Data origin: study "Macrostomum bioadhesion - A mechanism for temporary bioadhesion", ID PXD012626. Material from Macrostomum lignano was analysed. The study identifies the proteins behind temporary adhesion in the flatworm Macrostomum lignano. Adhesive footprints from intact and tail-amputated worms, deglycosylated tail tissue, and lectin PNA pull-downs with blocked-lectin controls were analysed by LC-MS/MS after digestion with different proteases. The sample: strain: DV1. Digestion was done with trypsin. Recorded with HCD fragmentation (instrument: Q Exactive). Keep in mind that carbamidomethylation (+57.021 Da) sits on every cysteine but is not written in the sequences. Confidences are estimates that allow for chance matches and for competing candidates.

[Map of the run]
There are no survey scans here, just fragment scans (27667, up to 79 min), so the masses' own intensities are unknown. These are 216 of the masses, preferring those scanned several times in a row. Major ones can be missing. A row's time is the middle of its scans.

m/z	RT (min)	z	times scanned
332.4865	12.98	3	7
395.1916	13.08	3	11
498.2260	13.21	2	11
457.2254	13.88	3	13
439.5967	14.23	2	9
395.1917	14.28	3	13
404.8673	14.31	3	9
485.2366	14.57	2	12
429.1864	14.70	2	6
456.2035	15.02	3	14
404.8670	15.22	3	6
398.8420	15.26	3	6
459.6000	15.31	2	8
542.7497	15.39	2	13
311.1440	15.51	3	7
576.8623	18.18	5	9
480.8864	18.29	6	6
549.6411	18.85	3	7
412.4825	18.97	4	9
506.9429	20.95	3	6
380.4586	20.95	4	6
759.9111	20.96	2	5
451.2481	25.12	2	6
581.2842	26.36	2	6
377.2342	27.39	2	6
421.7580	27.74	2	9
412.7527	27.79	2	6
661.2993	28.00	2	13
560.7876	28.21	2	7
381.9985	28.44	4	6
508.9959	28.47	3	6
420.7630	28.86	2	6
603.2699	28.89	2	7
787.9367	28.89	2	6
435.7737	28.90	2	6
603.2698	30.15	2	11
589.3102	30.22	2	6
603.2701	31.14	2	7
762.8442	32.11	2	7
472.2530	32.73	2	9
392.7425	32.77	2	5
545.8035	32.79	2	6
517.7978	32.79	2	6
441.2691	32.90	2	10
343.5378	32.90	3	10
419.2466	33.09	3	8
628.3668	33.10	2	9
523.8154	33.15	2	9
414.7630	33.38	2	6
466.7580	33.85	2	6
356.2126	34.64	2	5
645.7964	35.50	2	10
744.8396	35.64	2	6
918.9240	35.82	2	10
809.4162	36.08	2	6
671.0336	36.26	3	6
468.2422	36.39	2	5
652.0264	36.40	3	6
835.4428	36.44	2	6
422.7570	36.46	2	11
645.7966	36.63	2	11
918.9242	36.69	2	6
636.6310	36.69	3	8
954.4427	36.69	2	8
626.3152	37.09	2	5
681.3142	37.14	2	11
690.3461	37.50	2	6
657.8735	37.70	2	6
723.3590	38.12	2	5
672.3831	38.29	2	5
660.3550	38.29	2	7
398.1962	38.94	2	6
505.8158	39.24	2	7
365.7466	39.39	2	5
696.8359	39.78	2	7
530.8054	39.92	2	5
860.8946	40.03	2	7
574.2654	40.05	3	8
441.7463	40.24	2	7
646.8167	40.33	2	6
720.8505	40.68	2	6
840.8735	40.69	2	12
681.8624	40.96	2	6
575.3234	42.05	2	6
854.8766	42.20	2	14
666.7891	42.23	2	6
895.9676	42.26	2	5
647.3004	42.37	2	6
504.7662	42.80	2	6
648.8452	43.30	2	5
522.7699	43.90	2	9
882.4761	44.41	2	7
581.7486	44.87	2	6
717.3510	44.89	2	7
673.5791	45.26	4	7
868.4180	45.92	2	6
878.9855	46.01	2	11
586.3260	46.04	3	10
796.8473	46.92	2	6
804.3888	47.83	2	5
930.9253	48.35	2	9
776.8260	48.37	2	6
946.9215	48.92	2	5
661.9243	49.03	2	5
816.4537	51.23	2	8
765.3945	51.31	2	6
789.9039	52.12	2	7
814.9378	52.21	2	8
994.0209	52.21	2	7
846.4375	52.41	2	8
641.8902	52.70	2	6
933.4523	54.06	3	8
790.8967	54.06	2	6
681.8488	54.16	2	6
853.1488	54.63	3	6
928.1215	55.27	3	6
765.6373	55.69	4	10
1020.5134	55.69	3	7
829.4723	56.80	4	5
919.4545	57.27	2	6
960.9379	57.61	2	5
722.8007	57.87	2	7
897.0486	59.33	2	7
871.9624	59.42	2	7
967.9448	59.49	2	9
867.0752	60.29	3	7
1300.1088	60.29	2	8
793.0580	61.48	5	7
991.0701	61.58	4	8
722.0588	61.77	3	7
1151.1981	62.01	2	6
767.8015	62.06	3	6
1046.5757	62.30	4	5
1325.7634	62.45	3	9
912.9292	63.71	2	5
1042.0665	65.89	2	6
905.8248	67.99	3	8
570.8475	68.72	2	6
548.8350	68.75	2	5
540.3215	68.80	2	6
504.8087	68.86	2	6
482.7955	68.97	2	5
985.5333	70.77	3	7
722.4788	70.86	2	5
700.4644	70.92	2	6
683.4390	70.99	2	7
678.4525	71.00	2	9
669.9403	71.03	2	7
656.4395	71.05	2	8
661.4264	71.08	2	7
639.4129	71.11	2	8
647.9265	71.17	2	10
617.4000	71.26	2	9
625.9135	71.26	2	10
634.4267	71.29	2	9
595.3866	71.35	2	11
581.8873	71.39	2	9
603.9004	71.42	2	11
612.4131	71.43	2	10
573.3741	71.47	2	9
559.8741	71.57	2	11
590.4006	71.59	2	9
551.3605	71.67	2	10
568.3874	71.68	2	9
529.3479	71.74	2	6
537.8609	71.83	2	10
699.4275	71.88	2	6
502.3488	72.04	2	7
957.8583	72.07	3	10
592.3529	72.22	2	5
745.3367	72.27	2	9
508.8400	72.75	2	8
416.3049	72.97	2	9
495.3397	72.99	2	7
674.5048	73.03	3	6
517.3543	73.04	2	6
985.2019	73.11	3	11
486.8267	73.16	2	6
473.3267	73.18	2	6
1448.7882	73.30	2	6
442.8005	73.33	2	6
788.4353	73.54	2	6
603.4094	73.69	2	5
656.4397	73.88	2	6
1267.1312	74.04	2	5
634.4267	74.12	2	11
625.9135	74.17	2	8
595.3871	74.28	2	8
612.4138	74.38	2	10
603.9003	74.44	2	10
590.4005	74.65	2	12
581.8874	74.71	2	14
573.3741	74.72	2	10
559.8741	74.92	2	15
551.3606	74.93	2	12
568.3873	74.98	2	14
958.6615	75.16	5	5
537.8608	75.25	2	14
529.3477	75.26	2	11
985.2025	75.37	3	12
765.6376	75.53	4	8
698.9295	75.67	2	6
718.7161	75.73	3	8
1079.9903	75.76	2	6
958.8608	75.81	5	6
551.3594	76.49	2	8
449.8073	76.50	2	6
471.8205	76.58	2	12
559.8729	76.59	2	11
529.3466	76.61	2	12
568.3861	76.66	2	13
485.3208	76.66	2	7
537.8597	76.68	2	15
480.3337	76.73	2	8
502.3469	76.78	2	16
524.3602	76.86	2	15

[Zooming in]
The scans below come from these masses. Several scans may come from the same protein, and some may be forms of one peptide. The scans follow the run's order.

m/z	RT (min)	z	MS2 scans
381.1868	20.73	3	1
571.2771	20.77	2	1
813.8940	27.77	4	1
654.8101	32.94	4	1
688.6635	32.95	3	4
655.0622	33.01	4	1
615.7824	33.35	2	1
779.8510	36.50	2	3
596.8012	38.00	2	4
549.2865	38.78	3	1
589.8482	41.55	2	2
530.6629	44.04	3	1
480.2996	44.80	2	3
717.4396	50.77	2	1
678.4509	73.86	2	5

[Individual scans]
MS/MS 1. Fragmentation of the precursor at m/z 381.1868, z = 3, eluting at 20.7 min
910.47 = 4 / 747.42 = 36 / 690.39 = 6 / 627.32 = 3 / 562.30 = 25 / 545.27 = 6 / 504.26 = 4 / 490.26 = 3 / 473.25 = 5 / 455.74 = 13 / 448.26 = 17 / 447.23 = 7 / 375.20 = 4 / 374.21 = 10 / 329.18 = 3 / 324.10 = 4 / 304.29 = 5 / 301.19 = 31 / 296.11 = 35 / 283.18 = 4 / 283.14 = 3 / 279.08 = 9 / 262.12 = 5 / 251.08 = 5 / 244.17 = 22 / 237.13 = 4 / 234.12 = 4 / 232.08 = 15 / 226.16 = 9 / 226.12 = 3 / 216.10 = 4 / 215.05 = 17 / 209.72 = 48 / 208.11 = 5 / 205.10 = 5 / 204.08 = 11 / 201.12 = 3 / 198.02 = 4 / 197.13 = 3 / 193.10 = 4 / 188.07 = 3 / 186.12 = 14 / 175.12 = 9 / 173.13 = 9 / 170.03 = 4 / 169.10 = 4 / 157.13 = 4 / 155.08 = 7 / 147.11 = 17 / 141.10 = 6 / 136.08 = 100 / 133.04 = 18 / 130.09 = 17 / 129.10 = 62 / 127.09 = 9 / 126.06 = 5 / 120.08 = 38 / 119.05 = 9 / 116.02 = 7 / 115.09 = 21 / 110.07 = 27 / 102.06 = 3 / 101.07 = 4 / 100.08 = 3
ID: ACYGKNFGPK (prob. 99%)
From: Uncharacterized protein (BOX15_Mlig014215g1, A0A267EQK6)
Marked peaks: 120.08 = F immonium | 127.09 = int. GP-CO | 129.10 = y1-H2O | 130.09 = y1-NH3 | 133.04 = C(cam) immonium | 136.08 = Y immonium | 147.11 = y1 | 155.08 = int. GP | 186.12 = int. GK | 204.08 = a2 | 205.10 = int. FG | 226.16 = y2-H2O | 232.08 = b2 | 234.12 = int. NF-CO | 244.17 = y2 | 262.12 = int. NF | 283.18 = y3-H2O | 296.11 = int. CY-CO | 301.19 = y3 | 324.10 = int. CY | 374.21 = y7^2+ | 447.23 = y8-NH3^2+ | 448.26 = y4 | 455.74 = y8^2+ | 545.27 = y5-NH3 | 562.30 = y5 | 690.39 = y6 | 747.42 = y7 | 910.47 = y8

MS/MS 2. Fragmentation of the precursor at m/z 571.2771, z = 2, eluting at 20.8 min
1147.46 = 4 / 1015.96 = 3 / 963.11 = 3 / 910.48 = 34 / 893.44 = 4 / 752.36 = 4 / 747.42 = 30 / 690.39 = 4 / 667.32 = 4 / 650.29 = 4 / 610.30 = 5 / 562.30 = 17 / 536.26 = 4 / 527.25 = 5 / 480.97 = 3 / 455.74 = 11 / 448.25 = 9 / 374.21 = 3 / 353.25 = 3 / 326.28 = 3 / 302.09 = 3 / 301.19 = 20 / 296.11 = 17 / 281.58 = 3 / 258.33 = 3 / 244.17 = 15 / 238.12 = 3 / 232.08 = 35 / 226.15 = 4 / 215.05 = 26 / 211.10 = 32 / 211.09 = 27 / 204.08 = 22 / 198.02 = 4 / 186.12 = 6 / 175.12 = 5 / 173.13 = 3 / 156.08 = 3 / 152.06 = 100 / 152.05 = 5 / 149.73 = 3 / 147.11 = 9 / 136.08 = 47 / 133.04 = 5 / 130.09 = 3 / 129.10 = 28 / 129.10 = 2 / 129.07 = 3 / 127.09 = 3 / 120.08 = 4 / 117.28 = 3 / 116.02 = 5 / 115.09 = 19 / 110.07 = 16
Same neutral mass as scan 1, at another charge and at about the same time. Recurring here: that scan's y3, y4, y5, y6, y7, y7^2+, y8 and y8^2+.
ID: ACYGKNFGPK (prob. 99%)
From: Uncharacterized protein (BOX15_Mlig014215g1, A0A267EQK6)
Marked peaks: 120.08 = F immonium | 129.10 = y1-H2O | 130.09 = y1-NH3 | 133.04 = C(cam) immonium | 136.08 = Y immonium | 147.11 = y1 | 186.12 = int. GK | 204.08 = a2 | 226.15 = y2-H2O | 232.08 = b2 | 244.17 = y2 | 301.19 = y3 | 374.21 = y7^2+ | 448.25 = y4 | 455.74 = y8^2+ | 527.25 = y9-NH3^2+ | 562.30 = y5 | 690.39 = y6 | 747.42 = y7 | 893.44 = y8-NH3 | 910.48 = y8

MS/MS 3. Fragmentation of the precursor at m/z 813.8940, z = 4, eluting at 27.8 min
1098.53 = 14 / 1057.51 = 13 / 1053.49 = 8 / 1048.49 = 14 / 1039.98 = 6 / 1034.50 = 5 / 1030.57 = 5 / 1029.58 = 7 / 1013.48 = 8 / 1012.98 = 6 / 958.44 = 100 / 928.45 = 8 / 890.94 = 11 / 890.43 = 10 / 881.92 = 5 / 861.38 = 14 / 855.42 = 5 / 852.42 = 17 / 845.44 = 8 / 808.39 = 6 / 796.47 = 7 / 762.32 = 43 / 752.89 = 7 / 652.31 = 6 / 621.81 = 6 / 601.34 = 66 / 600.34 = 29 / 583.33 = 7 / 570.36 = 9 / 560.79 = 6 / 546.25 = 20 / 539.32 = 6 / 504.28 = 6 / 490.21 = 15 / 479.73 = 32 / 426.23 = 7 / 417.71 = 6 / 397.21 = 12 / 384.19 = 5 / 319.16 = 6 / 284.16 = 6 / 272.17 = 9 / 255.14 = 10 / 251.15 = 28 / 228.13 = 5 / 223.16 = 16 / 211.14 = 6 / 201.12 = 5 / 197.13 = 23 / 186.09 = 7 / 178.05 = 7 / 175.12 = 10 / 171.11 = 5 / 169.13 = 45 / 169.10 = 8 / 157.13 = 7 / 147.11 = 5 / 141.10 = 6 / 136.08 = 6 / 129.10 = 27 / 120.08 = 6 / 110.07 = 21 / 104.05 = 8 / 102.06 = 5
ID: HLGNTETVSNKPTGQGSAMGGAVVPVSEGGCPR selected as M+1 (prob. 90%)
From: Uncharacterized protein (BOX15_Mlig014215g1, A0A267EQK6)
Marked peaks: 102.06 = E immonium | 104.05 = M immonium | 110.07 = H immonium | 169.13 = int. VP-CO | 171.11 = int. LG | 175.12 = y1 | 186.09 = int. GQ | 197.13 = int. VP | 201.12 = int. TV | 223.16 = a2 | 228.13 = int. GAV | 251.15 = b2 | 255.14 = y2-NH3 | 272.17 = y2 | 284.16 = int. PVS | 384.19 = int. PTGQ | 417.71 = b8-H2O^2+ | 479.73 = y9^2+ | 546.25 = y5 | 652.31 = b6 | 762.32 = y7 | 852.42 = b8 | 861.38 = y8 | 881.92 = b18-NH3^2+ | 890.43 = b18^2+ | 890.94 = b18^2+ isotope | 958.44 = y9 | 1012.98 = b21^2+ | 1013.48 = b21^2+ isotope | 1039.98 = b22-NH3^2+ | 1048.49 = b22^2+ | 1053.49 = b10 | 1057.51 = y10

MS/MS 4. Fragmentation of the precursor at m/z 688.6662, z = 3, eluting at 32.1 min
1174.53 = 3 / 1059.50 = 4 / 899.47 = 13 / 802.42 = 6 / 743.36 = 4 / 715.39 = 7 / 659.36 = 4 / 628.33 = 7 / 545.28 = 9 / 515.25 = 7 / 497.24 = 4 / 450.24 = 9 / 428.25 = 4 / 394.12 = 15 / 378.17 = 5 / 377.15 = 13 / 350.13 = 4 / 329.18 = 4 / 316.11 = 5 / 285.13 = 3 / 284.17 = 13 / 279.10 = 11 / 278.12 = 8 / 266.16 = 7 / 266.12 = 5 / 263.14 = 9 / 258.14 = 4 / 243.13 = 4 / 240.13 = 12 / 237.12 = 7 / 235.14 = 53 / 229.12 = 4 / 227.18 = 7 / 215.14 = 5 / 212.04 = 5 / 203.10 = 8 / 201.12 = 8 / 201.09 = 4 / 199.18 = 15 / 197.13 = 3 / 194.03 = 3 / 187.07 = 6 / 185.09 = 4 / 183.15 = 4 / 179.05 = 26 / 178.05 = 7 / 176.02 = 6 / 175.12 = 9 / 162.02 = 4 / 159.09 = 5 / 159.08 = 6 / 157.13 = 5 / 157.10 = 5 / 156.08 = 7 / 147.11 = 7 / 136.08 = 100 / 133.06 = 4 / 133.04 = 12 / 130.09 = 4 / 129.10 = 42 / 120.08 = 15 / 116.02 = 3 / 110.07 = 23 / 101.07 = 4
ID: VYDAEKAIDCPSGINFHK (prob. 99%)
From: Uncharacterized protein (BOX15_Mlig014215g1, A0A267EQK6)
Marked peaks: 110.07 = H immonium | 120.08 = F immonium | 129.10 = y1-H2O | 130.09 = y1-NH3 | 133.04 = C(cam) immonium | 136.08 = Y immonium | 147.11 = y1 | 157.10 = int. PS-CO | 159.08 = int. DA-CO | 185.09 = int. PS | 187.07 = int. DA | 201.09 = int. AE | 201.12 = int. ID-CO | 229.12 = int. ID | 235.14 = a2 | 240.13 = int. EK-H2O | 258.14 = int. EK | 263.14 = b2 | 266.16 = y2-H2O | 279.10 = int. YD | 284.17 = y2 | 285.13 = int. FH | 316.11 = int. DAE | 329.18 = int. AEK | 350.13 = int. YDA | 378.17 = b3 | 428.25 = int. KAID | 450.24 = y8^2+ | 545.28 = y4 | 715.39 = y6 | 802.42 = y7 | 899.47 = y8 | 1059.50 = y9 | 1174.53 = y10

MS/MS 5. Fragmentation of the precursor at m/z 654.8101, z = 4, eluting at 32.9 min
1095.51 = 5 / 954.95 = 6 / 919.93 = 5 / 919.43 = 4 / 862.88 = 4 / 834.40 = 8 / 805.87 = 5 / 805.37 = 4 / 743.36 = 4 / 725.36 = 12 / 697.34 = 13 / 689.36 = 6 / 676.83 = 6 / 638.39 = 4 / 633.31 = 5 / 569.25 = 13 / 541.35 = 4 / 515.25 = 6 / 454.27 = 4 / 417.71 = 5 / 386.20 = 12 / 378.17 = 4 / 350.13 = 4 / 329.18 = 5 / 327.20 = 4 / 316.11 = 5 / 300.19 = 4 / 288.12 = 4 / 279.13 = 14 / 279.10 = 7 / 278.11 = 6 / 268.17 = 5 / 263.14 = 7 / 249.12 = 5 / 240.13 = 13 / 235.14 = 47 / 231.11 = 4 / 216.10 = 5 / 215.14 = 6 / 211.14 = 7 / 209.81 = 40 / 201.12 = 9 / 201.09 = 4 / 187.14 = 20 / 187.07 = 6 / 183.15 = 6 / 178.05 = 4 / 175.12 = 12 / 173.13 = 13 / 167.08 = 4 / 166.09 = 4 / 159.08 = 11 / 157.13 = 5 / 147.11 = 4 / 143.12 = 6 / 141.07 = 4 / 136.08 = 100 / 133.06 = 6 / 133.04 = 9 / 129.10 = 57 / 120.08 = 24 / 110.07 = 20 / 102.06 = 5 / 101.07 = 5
ID: VYDAEKAIDCPSGINFHKSCFR selected as M+2 (prob. 99%)
From: Uncharacterized protein (BOX15_Mlig014215g1, A0A267EQK6)
Marked peaks: 102.06 = E immonium | 110.07 = H immonium | 120.08 = F immonium | 133.04 = C(cam) immonium | 136.08 = Y immonium | 159.08 = int. DA-CO | 175.12 = y1 | 187.07 = int. DA | 201.09 = int. AE | 235.14 = a2 | 263.14 = b2 | 279.10 = int. YD | 316.11 = int. DAE | 329.18 = int. AEK | 350.13 = int. YDA | 378.17 = b3 | 417.71 = y6^2+ | 569.25 = y4 | 633.31 = y10^2+ | 676.83 = y11^2+ | 697.34 = y5 | 725.36 = y12^2+ | 805.37 = y13^2+ | 805.87 = y13^2+ isotope | 834.40 = y6 | 862.88 = y14^2+ | 919.43 = y15^2+ | 919.93 = y15^2+ isotope | 954.95 = y16^2+ | 1095.51 = y8

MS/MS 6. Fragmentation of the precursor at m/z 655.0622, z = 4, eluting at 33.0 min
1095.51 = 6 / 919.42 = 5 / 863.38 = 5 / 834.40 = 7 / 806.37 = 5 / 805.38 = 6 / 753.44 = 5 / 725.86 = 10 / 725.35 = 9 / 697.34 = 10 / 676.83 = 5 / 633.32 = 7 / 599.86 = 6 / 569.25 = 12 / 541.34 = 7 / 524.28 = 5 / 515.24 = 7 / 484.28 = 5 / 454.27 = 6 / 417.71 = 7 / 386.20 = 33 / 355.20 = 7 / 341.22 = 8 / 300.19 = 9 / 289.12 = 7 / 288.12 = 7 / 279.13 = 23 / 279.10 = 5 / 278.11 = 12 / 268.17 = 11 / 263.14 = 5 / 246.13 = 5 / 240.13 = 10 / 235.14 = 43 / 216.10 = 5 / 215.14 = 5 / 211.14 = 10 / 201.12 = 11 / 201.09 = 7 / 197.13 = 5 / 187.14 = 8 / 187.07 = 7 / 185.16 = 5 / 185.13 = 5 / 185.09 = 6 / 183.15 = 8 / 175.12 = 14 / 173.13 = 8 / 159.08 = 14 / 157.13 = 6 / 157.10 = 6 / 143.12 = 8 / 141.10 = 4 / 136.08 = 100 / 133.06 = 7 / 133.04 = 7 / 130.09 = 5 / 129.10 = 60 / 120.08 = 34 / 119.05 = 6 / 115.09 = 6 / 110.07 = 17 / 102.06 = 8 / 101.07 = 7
ID: VYDAEKAIDCPSGINFHKSCFR selected as M+3 (prob. 99%)
From: Uncharacterized protein (BOX15_Mlig014215g1, A0A267EQK6)
Marked peaks: 102.06 = E immonium | 110.07 = H immonium | 120.08 = F immonium | 133.04 = C(cam) immonium | 136.08 = Y immonium | 157.10 = int. PS-CO | 157.13 = int. AI-CO | 159.08 = int. DA-CO | 175.12 = y1 | 185.09 = int. PS | 185.13 = int. AI | 187.07 = int. DA | 201.09 = int. AE | 235.14 = a2 | 263.14 = b2 | 279.10 = int. YD | 355.20 = int. PSGI | 417.71 = y6^2+ | 569.25 = y4 | 633.32 = y10^2+ | 676.83 = y11^2+ | 697.34 = y5 | 725.35 = y12^2+ | 725.86 = y12^2+ isotope | 805.38 = y13^2+ | 834.40 = y6 | 919.42 = y15^2+ | 1095.51 = y8

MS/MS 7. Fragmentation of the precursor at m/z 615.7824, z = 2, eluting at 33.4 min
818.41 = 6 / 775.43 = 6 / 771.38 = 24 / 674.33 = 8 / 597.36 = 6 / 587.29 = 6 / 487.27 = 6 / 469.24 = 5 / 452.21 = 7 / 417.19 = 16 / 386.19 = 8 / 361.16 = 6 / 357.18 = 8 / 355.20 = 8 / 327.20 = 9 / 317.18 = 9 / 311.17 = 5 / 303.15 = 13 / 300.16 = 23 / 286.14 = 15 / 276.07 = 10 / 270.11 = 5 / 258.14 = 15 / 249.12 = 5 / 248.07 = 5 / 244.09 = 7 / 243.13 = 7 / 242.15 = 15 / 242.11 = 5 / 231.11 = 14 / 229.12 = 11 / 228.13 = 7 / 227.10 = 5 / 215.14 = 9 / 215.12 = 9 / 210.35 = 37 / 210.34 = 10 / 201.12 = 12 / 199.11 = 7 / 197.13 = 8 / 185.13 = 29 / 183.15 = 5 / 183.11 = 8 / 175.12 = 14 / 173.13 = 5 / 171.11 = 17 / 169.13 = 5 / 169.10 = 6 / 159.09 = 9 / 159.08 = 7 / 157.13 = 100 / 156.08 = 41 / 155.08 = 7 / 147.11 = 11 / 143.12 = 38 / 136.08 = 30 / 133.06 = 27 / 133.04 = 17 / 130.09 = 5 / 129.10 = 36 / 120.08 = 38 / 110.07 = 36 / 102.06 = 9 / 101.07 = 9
ID: AIDCPSGINFH (prob. 99%)
From: Uncharacterized protein (BOX15_Mlig014215g1, A0A267EQK6)
Marked peaks: 110.07 = H immonium | 120.08 = F immonium | 133.04 = C(cam) immonium | 156.08 = y1 | 157.13 = a2 | 185.13 = b2 | 242.11 = int. PSG | 258.14 = int. SGI | 300.16 = b3 | 303.15 = y2 | 355.20 = int. PSGI | 386.19 = y7^2+ | 417.19 = y3 | 469.24 = int. PSGIN | 587.29 = y5 | 674.33 = y6 | 771.38 = y7

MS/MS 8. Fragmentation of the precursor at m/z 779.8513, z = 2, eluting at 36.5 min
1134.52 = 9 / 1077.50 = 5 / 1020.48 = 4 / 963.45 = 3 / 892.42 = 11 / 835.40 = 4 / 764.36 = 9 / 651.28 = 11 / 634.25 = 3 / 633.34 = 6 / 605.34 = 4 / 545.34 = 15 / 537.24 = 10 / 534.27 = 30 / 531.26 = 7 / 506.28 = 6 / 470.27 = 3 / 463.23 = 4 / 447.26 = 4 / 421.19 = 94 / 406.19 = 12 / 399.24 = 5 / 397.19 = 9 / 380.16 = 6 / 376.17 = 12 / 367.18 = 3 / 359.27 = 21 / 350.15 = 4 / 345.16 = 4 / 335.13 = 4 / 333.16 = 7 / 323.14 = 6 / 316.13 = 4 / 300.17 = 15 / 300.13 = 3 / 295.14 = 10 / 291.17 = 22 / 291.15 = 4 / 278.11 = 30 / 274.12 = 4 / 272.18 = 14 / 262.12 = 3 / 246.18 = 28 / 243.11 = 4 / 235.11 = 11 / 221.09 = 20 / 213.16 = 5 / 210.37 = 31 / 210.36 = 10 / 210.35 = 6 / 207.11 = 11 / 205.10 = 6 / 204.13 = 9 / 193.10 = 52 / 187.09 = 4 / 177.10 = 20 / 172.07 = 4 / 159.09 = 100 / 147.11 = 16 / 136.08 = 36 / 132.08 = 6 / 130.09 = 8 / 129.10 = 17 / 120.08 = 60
ID: GYGFGGGAGALNMDSGK (prob. 99%)
From: Uncharacterized protein (BOX15_Mlig014215g1, A0A267EQK6)
Marked peaks: 120.08 = F immonium | 129.10 = y1-H2O | 130.09 = y1-NH3 | 136.08 = Y immonium | 147.11 = y1 | 172.07 = int. GGG | 193.10 = a2 | 204.13 = y2 | 221.09 = b2 | 243.11 = int. GGGA | 262.12 = int. GFG | 278.11 = b3 | 291.17 = y3 | 406.19 = y4 | 537.24 = y5 | 634.25 = y6-NH3 | 651.28 = y6 | 764.36 = y7 | 835.40 = y8 | 892.42 = y9 | 963.45 = y10 | 1020.48 = y11 | 1077.50 = y12 | 1134.52 = y13

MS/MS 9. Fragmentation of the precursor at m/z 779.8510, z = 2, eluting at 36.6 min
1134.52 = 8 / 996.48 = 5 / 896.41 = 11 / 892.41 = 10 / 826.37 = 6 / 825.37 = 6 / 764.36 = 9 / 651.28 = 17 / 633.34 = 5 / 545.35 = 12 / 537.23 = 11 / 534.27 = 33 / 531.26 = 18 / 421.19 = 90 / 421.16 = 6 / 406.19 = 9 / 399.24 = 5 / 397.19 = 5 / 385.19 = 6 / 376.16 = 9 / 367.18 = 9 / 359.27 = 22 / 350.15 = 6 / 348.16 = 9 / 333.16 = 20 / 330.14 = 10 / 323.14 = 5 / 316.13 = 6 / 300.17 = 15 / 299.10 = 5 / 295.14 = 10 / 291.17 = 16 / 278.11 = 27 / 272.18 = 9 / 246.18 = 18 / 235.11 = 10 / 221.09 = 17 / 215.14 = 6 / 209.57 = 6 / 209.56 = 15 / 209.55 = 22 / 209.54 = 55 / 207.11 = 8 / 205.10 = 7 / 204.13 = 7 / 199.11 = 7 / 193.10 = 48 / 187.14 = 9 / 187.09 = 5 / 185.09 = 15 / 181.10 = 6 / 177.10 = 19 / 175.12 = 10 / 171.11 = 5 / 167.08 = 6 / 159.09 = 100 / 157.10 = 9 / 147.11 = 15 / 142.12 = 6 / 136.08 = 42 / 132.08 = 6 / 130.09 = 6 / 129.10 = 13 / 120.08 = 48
Same precursor as scan 8 and at about the same time. The peaks in common include that scan's y2, y3, y4, y5, y6, y7, y9 and y13.
ID: GYGFGGGAGALNMDSGK (prob. 99%)
From: Uncharacterized protein (BOX15_Mlig014215g1, A0A267EQK6)
Marked peaks: 120.08 = F immonium | 129.10 = y1-H2O | 130.09 = y1-NH3 | 136.08 = Y immonium | 147.11 = y1 | 193.10 = a2 | 204.13 = y2 | 221.09 = b2 | 278.11 = b3 | 291.17 = y3 | 406.19 = y4 | 537.23 = y5 | 651.28 = y6 | 764.36 = y7 | 892.41 = y9 | 1134.52 = y13

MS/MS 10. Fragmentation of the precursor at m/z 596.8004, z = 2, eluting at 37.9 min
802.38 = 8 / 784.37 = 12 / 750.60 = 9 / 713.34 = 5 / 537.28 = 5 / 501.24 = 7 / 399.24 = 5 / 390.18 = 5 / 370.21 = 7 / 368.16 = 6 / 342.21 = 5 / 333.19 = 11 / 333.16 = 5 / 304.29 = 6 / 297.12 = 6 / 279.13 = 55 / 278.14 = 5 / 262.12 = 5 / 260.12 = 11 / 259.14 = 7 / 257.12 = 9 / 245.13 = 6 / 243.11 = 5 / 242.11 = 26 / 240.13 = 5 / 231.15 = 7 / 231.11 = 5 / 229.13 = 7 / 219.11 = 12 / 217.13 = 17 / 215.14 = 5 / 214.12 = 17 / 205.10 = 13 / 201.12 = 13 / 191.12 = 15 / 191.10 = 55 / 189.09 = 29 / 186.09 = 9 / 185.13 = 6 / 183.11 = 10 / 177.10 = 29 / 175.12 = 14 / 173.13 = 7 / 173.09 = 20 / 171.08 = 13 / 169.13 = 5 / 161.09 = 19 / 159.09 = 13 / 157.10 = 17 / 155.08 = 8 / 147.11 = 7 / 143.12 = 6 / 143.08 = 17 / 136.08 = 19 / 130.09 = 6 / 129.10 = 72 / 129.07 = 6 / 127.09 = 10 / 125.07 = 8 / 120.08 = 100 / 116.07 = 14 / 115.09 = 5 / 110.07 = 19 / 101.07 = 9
ID: GVGFGQGAGALSTA (prob. 70%); another sequence or form (prob. 30%)
From: Uncharacterized protein (BOX15_Mlig014215g1, A0A267EQK6), if the peptide is right
Marked peaks: 101.07 = Q immonium | 120.08 = F immonium | 129.10 = a2 | 157.10 = b2 | 173.09 = y2-H2O | 186.09 = int. GAG | 191.10 = y2 | 214.12 = b3 | 243.11 = int. GQG | 257.12 = int. QGA | 260.12 = y3-H2O | 262.12 = int. GFG | 278.14 = y3 | 333.16 = int. FGQ | 390.18 = int. GFGQ | 713.34 = b9-H2O | 784.37 = b10-H2O | 802.38 = b10

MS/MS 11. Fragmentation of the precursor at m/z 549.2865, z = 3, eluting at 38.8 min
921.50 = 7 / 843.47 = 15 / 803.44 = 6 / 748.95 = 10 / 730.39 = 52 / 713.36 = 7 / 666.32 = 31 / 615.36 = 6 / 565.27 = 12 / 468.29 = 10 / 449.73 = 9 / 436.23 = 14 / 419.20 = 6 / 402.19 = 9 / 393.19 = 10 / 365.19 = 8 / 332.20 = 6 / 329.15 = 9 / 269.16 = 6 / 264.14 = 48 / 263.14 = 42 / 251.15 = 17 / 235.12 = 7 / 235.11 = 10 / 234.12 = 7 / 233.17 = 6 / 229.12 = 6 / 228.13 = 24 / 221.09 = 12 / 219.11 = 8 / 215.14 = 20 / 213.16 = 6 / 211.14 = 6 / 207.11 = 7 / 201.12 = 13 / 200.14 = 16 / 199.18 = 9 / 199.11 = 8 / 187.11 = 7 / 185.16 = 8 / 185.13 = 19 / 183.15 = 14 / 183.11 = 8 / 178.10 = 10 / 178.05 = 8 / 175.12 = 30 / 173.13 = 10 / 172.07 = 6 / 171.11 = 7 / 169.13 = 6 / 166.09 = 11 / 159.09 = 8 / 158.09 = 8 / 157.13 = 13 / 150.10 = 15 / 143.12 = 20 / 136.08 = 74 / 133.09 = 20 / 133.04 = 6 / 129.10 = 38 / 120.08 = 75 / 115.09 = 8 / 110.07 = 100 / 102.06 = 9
ID: RTPLFDLHTEFGGR (prob. 99%)
From: Aminomethyltransferase, mitochondrial (A0A1I8IRT3)
Marked peaks: 102.06 = E immonium | 110.07 = H immonium | 120.08 = F immonium | 158.09 = y1-NH3 | 175.12 = y1 | 393.19 = y7-H2O^2+ | 402.19 = y7^2+ | 419.20 = y4-NH3 | 436.23 = y4 | 449.73 = y8-H2O^2+ | 468.29 = b4 | 565.27 = y5 | 615.36 = b5 | 666.32 = y6 | 713.36 = b6-NH3 | 730.39 = b6 | 843.47 = b7

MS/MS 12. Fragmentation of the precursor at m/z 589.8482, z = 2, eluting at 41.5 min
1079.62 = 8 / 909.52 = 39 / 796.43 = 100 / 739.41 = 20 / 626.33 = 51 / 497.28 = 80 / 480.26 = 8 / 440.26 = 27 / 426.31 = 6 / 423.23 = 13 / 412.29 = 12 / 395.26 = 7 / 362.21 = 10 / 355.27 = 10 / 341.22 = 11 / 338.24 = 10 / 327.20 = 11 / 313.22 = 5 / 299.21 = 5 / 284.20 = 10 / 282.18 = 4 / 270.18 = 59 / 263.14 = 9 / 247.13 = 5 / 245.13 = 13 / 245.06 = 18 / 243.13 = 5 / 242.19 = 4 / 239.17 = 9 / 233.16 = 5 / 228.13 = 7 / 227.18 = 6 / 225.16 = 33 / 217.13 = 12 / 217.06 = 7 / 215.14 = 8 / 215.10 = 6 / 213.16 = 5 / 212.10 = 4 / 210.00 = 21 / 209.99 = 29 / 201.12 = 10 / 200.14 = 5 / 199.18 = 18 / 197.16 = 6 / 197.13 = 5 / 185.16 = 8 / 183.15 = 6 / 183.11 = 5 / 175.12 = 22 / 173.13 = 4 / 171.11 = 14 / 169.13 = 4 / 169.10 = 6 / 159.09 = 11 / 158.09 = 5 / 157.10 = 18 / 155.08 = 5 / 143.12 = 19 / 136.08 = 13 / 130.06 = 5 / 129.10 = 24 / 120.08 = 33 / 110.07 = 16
ID: VGLLGLEGPPAR (prob. 99%)
From: Aminomethyltransferase, mitochondrial (A0A1I8IRT3)
Marked peaks: 129.10 = a2 | 143.12 = int. GL-CO | 155.08 = int. GP | 157.10 = b2 | 158.09 = y1-NH3 | 169.10 = int. PA | 171.11 = int. GL | 175.12 = y1 | 199.18 = int. LL-CO | 215.14 = int. LE-CO | 227.18 = int. LL | 242.19 = a3 | 243.13 = int. LE | 270.18 = b3 | 284.20 = int. GLL | 341.22 = int. GLLG | 423.23 = y4-NH3 | 440.26 = y4 | 480.26 = y5-NH3 | 497.28 = y5 | 626.33 = y6 | 739.41 = y7 | 796.43 = y8 | 909.52 = y9 | 1079.62 = y11

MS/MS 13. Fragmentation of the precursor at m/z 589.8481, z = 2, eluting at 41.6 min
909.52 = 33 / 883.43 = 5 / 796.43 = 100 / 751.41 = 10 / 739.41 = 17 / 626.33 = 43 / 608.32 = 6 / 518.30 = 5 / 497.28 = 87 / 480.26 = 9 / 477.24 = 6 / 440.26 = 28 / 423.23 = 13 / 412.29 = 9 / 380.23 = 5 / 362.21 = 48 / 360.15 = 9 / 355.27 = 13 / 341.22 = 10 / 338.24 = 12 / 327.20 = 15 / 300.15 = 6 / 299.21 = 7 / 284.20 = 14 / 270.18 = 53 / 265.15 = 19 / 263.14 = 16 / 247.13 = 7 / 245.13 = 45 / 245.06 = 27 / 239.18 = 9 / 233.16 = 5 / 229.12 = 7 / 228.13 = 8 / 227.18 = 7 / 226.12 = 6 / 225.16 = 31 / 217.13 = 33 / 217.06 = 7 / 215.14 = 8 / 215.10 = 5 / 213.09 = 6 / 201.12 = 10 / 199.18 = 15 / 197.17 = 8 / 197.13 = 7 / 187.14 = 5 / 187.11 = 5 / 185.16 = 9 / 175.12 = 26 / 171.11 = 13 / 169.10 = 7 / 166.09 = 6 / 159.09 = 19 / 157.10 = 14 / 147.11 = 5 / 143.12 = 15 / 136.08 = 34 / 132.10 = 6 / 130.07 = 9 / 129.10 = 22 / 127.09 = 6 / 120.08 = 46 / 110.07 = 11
Same precursor as scan 12 and at about the same time. Shared peaks include scan 12's b3, y1, y4, y5, y6, y7, y8 and y9.
ID: VGLLGLEGPPAR (prob. 99%)
From: Aminomethyltransferase, mitochondrial (A0A1I8IRT3)
Marked peaks: 129.10 = a2 | 143.12 = int. GL-CO | 157.10 = b2 | 169.10 = int. PA | 171.11 = int. GL | 175.12 = y1 | 199.18 = int. LL-CO | 227.18 = int. LL | 270.18 = b3 | 284.20 = int. GLL | 300.15 = int. GLE | 341.22 = int. GLLG | 423.23 = y4-NH3 | 440.26 = y4 | 480.26 = y5-NH3 | 497.28 = y5 | 608.32 = y6-H2O | 626.33 = y6 | 739.41 = y7 | 796.43 = y8 | 909.52 = y9

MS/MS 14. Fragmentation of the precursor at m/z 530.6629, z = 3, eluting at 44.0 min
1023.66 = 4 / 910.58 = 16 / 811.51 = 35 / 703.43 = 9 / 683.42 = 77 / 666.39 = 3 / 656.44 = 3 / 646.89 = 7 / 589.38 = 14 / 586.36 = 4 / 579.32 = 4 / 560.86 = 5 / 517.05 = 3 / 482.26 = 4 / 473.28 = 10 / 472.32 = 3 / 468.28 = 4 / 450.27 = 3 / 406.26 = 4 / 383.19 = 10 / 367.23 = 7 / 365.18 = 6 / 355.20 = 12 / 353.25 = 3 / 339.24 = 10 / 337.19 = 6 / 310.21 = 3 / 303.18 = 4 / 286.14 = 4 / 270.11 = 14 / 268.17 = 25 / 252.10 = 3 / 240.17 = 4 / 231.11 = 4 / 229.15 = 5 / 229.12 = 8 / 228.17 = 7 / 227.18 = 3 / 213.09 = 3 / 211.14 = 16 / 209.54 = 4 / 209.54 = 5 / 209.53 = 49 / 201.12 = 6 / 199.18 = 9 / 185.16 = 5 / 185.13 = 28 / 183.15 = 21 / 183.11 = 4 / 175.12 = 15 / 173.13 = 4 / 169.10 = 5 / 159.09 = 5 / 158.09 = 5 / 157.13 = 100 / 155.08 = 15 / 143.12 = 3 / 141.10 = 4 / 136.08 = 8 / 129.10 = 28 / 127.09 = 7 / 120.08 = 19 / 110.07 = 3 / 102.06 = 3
ID: ALLDGPLVKPIGLGAR (prob. 99%)
From: Aminomethyltransferase, mitochondrial (A0A1I8IRT3)
Marked peaks: 127.09 = int. GP-CO | 155.08 = int. GP | 157.13 = a2 | 158.09 = y1-NH3 | 175.12 = y1 | 183.15 = int. PL-CO | 185.13 = b2 | 199.18 = int. LL-CO | 201.12 = int. LD-CO | 211.14 = int. PL | 227.18 = int. LL | 228.17 = int. VK | 229.12 = int. LD | 268.17 = int. GPL | 270.11 = int. DGP | 286.14 = int. LDG | 303.18 = y3 | 310.21 = int. PLV | 339.24 = int. KPI | 367.23 = int. GPLV | 383.19 = int. LDGP | 406.26 = y8^2+ | 473.28 = y5 | 560.86 = y11^2+ | 586.36 = y6 | 589.38 = y12^2+ | 646.89 = y13^2+ | 666.39 = y7-NH3 | 683.42 = y7 | 703.43 = y14^2+ | 811.51 = y8 | 910.58 = y9 | 1023.66 = y10

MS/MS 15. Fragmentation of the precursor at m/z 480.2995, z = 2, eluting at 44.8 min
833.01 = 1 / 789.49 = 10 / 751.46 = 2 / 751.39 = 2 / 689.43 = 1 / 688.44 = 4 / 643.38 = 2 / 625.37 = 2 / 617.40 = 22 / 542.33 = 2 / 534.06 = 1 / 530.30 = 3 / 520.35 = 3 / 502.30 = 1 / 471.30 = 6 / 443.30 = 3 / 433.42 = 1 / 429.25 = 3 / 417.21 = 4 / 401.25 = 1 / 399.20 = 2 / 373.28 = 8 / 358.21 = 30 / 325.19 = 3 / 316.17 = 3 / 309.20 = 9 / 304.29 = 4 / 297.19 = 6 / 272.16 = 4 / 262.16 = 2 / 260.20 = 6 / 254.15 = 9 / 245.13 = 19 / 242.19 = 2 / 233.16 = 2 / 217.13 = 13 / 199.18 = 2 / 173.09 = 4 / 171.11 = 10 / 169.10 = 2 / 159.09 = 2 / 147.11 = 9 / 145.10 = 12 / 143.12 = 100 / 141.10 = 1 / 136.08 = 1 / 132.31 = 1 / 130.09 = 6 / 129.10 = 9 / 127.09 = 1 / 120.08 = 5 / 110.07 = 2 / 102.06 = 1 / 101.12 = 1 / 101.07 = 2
ID: GITAPFLLK (prob. 99%)
From: Uncharacterized protein (BOX15_Mlig018910g1, A0A267GXA4)
Marked peaks: 120.08 = F immonium | 129.10 = y1-H2O | 130.09 = y1-NH3 | 141.10 = int. AP-CO | 143.12 = a2 | 145.10 = int. TA-CO | 147.11 = y1 | 169.10 = int. AP | 171.11 = b2 | 173.09 = int. TA | 217.13 = int. PF-CO | 242.19 = y2-H2O | 245.13 = int. PF | 254.15 = b3-H2O | 260.20 = y2 | 272.16 = b3 | 309.20 = y5^2+ | 316.17 = int. APF | 325.19 = b4-H2O | 358.21 = int. PFL | 373.28 = y3 | 417.21 = int. TAPF | 429.25 = int. APFL | 471.30 = precursor-H2O^2+ | 520.35 = y4 | 617.40 = y5 | 688.44 = y6 | 789.49 = y7

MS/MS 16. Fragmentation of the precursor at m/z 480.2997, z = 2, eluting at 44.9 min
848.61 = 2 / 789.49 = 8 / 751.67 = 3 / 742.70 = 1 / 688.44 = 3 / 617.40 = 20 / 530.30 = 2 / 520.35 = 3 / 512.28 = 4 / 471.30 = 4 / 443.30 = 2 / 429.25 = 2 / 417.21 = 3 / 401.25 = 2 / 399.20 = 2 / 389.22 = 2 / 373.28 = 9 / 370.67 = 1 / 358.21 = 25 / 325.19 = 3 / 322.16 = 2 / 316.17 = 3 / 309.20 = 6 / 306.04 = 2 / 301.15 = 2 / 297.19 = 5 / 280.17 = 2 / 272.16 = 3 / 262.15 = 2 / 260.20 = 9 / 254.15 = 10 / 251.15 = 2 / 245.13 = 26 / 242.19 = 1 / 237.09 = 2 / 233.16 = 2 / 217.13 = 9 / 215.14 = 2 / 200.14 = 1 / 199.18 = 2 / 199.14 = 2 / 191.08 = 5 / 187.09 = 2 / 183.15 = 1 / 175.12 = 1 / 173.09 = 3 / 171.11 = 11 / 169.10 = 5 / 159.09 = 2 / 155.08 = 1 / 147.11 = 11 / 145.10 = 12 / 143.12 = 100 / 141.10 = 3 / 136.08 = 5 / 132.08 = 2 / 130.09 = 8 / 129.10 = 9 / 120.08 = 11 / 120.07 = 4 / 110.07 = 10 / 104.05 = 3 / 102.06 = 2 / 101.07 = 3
Same precursor as scan 15 and at about the same time. The peaks in common include that scan's y1, y2, y3, y4, y5, y5^2+, y6 and y7.
ID: GITAPFLLK (prob. 99%)
From: Uncharacterized protein (BOX15_Mlig018910g1, A0A267GXA4)
Marked peaks: 120.08 = F immonium | 129.10 = y1-H2O | 130.09 = y1-NH3 | 141.10 = int. AP-CO | 143.12 = a2 | 145.10 = int. TA-CO | 147.11 = y1 | 155.08 = int. TA-H2O | 169.10 = int. AP | 171.11 = b2 | 173.09 = int. TA | 215.14 = int. IT | 217.13 = int. PF-CO | 242.19 = y2-H2O | 245.13 = int. PF | 254.15 = b3-H2O | 260.20 = y2 | 272.16 = b3 | 309.20 = y5^2+ | 316.17 = int. APF | 325.19 = b4-H2O | 358.21 = int. PFL | 373.28 = y3 | 417.21 = int. TAPF | 429.25 = int. APFL | 471.30 = precursor-H2O^2+ | 520.35 = y4 | 617.40 = y5 | 688.44 = y6 | 789.49 = y7

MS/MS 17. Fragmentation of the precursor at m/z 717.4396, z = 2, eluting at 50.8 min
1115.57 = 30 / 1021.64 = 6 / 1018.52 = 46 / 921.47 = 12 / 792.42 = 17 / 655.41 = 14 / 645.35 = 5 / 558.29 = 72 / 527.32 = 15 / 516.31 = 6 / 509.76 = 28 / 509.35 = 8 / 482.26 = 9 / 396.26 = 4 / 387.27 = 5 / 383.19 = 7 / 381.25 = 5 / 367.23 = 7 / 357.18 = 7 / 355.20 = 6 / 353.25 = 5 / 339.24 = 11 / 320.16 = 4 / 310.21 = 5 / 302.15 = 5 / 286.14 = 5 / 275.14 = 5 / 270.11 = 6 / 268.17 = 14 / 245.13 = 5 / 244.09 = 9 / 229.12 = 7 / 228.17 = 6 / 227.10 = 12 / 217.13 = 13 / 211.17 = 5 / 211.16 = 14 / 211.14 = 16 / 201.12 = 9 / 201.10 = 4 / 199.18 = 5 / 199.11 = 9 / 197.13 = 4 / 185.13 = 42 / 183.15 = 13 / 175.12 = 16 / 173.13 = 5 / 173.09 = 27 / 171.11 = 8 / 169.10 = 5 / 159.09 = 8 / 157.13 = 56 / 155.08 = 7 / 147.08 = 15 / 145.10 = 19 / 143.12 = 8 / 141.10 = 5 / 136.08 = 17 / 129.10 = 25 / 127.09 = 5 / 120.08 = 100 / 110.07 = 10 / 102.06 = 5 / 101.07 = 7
Against scan 14, the neutral mass is about 156.10 Da lighter. The peaks in common include scan 14's b2. Shifted by that mass: scan 14's y3 to 147.08 (y2 here), y7 to 527.32 (y6 here), y8 to 655.41 (y7 here).
ID: ALLDGPLVKPIGLGA (prob. 75%); another sequence or form (prob. 25%)
From: Aminomethyltransferase, mitochondrial (A0A1I8IRT3), if the peptide is right
Marked peaks: 147.08 = y2 | 157.13 = a2 | 185.13 = b2 | 527.32 = y6 | 655.41 = y7 | 1021.64 = y11

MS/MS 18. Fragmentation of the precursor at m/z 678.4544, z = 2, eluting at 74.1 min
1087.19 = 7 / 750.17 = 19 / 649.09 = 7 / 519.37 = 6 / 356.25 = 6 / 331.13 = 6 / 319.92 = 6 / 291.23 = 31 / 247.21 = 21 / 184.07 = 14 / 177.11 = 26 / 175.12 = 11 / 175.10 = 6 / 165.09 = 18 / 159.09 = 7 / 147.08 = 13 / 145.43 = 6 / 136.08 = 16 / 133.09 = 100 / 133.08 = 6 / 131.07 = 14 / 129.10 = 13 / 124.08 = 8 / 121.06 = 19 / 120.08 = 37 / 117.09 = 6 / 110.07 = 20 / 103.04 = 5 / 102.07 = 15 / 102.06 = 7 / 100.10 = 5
ID: none found

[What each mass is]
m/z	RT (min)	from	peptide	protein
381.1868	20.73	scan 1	ACYGKNFGPK	Uncharacterized protein (A0A267EQK6)
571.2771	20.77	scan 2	ACYGKNFGPK	Uncharacterized protein (A0A267EQK6)
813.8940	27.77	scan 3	HLGNTETVSNKPTGQGSAMGGAVVPVSEGGCPR selected as M+1	Uncharacterized protein (A0A267EQK6)
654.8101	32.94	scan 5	VYDAEKAIDCPSGINFHKSCFR selected as M+2	Uncharacterized protein (A0A267EQK6)
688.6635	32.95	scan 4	VYDAEKAIDCPSGINFHK	Uncharacterized protein (A0A267EQK6)
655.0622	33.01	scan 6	VYDAEKAIDCPSGINFHKSCFR selected as M+3	Uncharacterized protein (A0A267EQK6)
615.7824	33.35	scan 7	AIDCPSGINFH	Uncharacterized protein (A0A267EQK6)
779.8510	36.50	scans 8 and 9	GYGFGGGAGALNMDSGK	Uncharacterized protein (A0A267EQK6)
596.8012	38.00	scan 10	GVGFGQGAGALSTA (uncertain)	Uncharacterized protein (A0A267EQK6), if the peptide is right
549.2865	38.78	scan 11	RTPLFDLHTEFGGR	Aminomethyltransferase, mitochondrial (A0A1I8IRT3)
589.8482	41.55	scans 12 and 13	VGLLGLEGPPAR	Aminomethyltransferase, mitochondrial (A0A1I8IRT3)
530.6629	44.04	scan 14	ALLDGPLVKPIGLGAR	Aminomethyltransferase, mitochondrial (A0A1I8IRT3)
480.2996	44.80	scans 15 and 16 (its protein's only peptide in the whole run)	GITAPFLLK	Uncharacterized protein (A0A267GXA4) (rests on one peptide)
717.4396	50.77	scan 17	ALLDGPLVKPIGLGA (uncertain)	Aminomethyltransferase, mitochondrial (A0A1I8IRT3), if the peptide is right
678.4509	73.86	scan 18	probably a PEG-type polymer or detergent, one of a series with steps of C2H4O	-

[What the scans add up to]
- Scans 1, 2, 3, 4, 5, 6, 7, 8 and 9: 6 peptides of Uncharacterized protein (BOX15_Mlig014215g1, A0A267EQK6). These scans cover residues 71-120, 125-146 and 170-179 of its 193 residues. Scan 10 may belong here too.
- Scans 11, 12, 13 and 14: 3 peptides of Aminomethyltransferase, mitochondrial (A0A1I8IRT3). These scans cover residues 118-131, 331-346 and 412-423 of its 532 residues. Scan 17 may belong here too.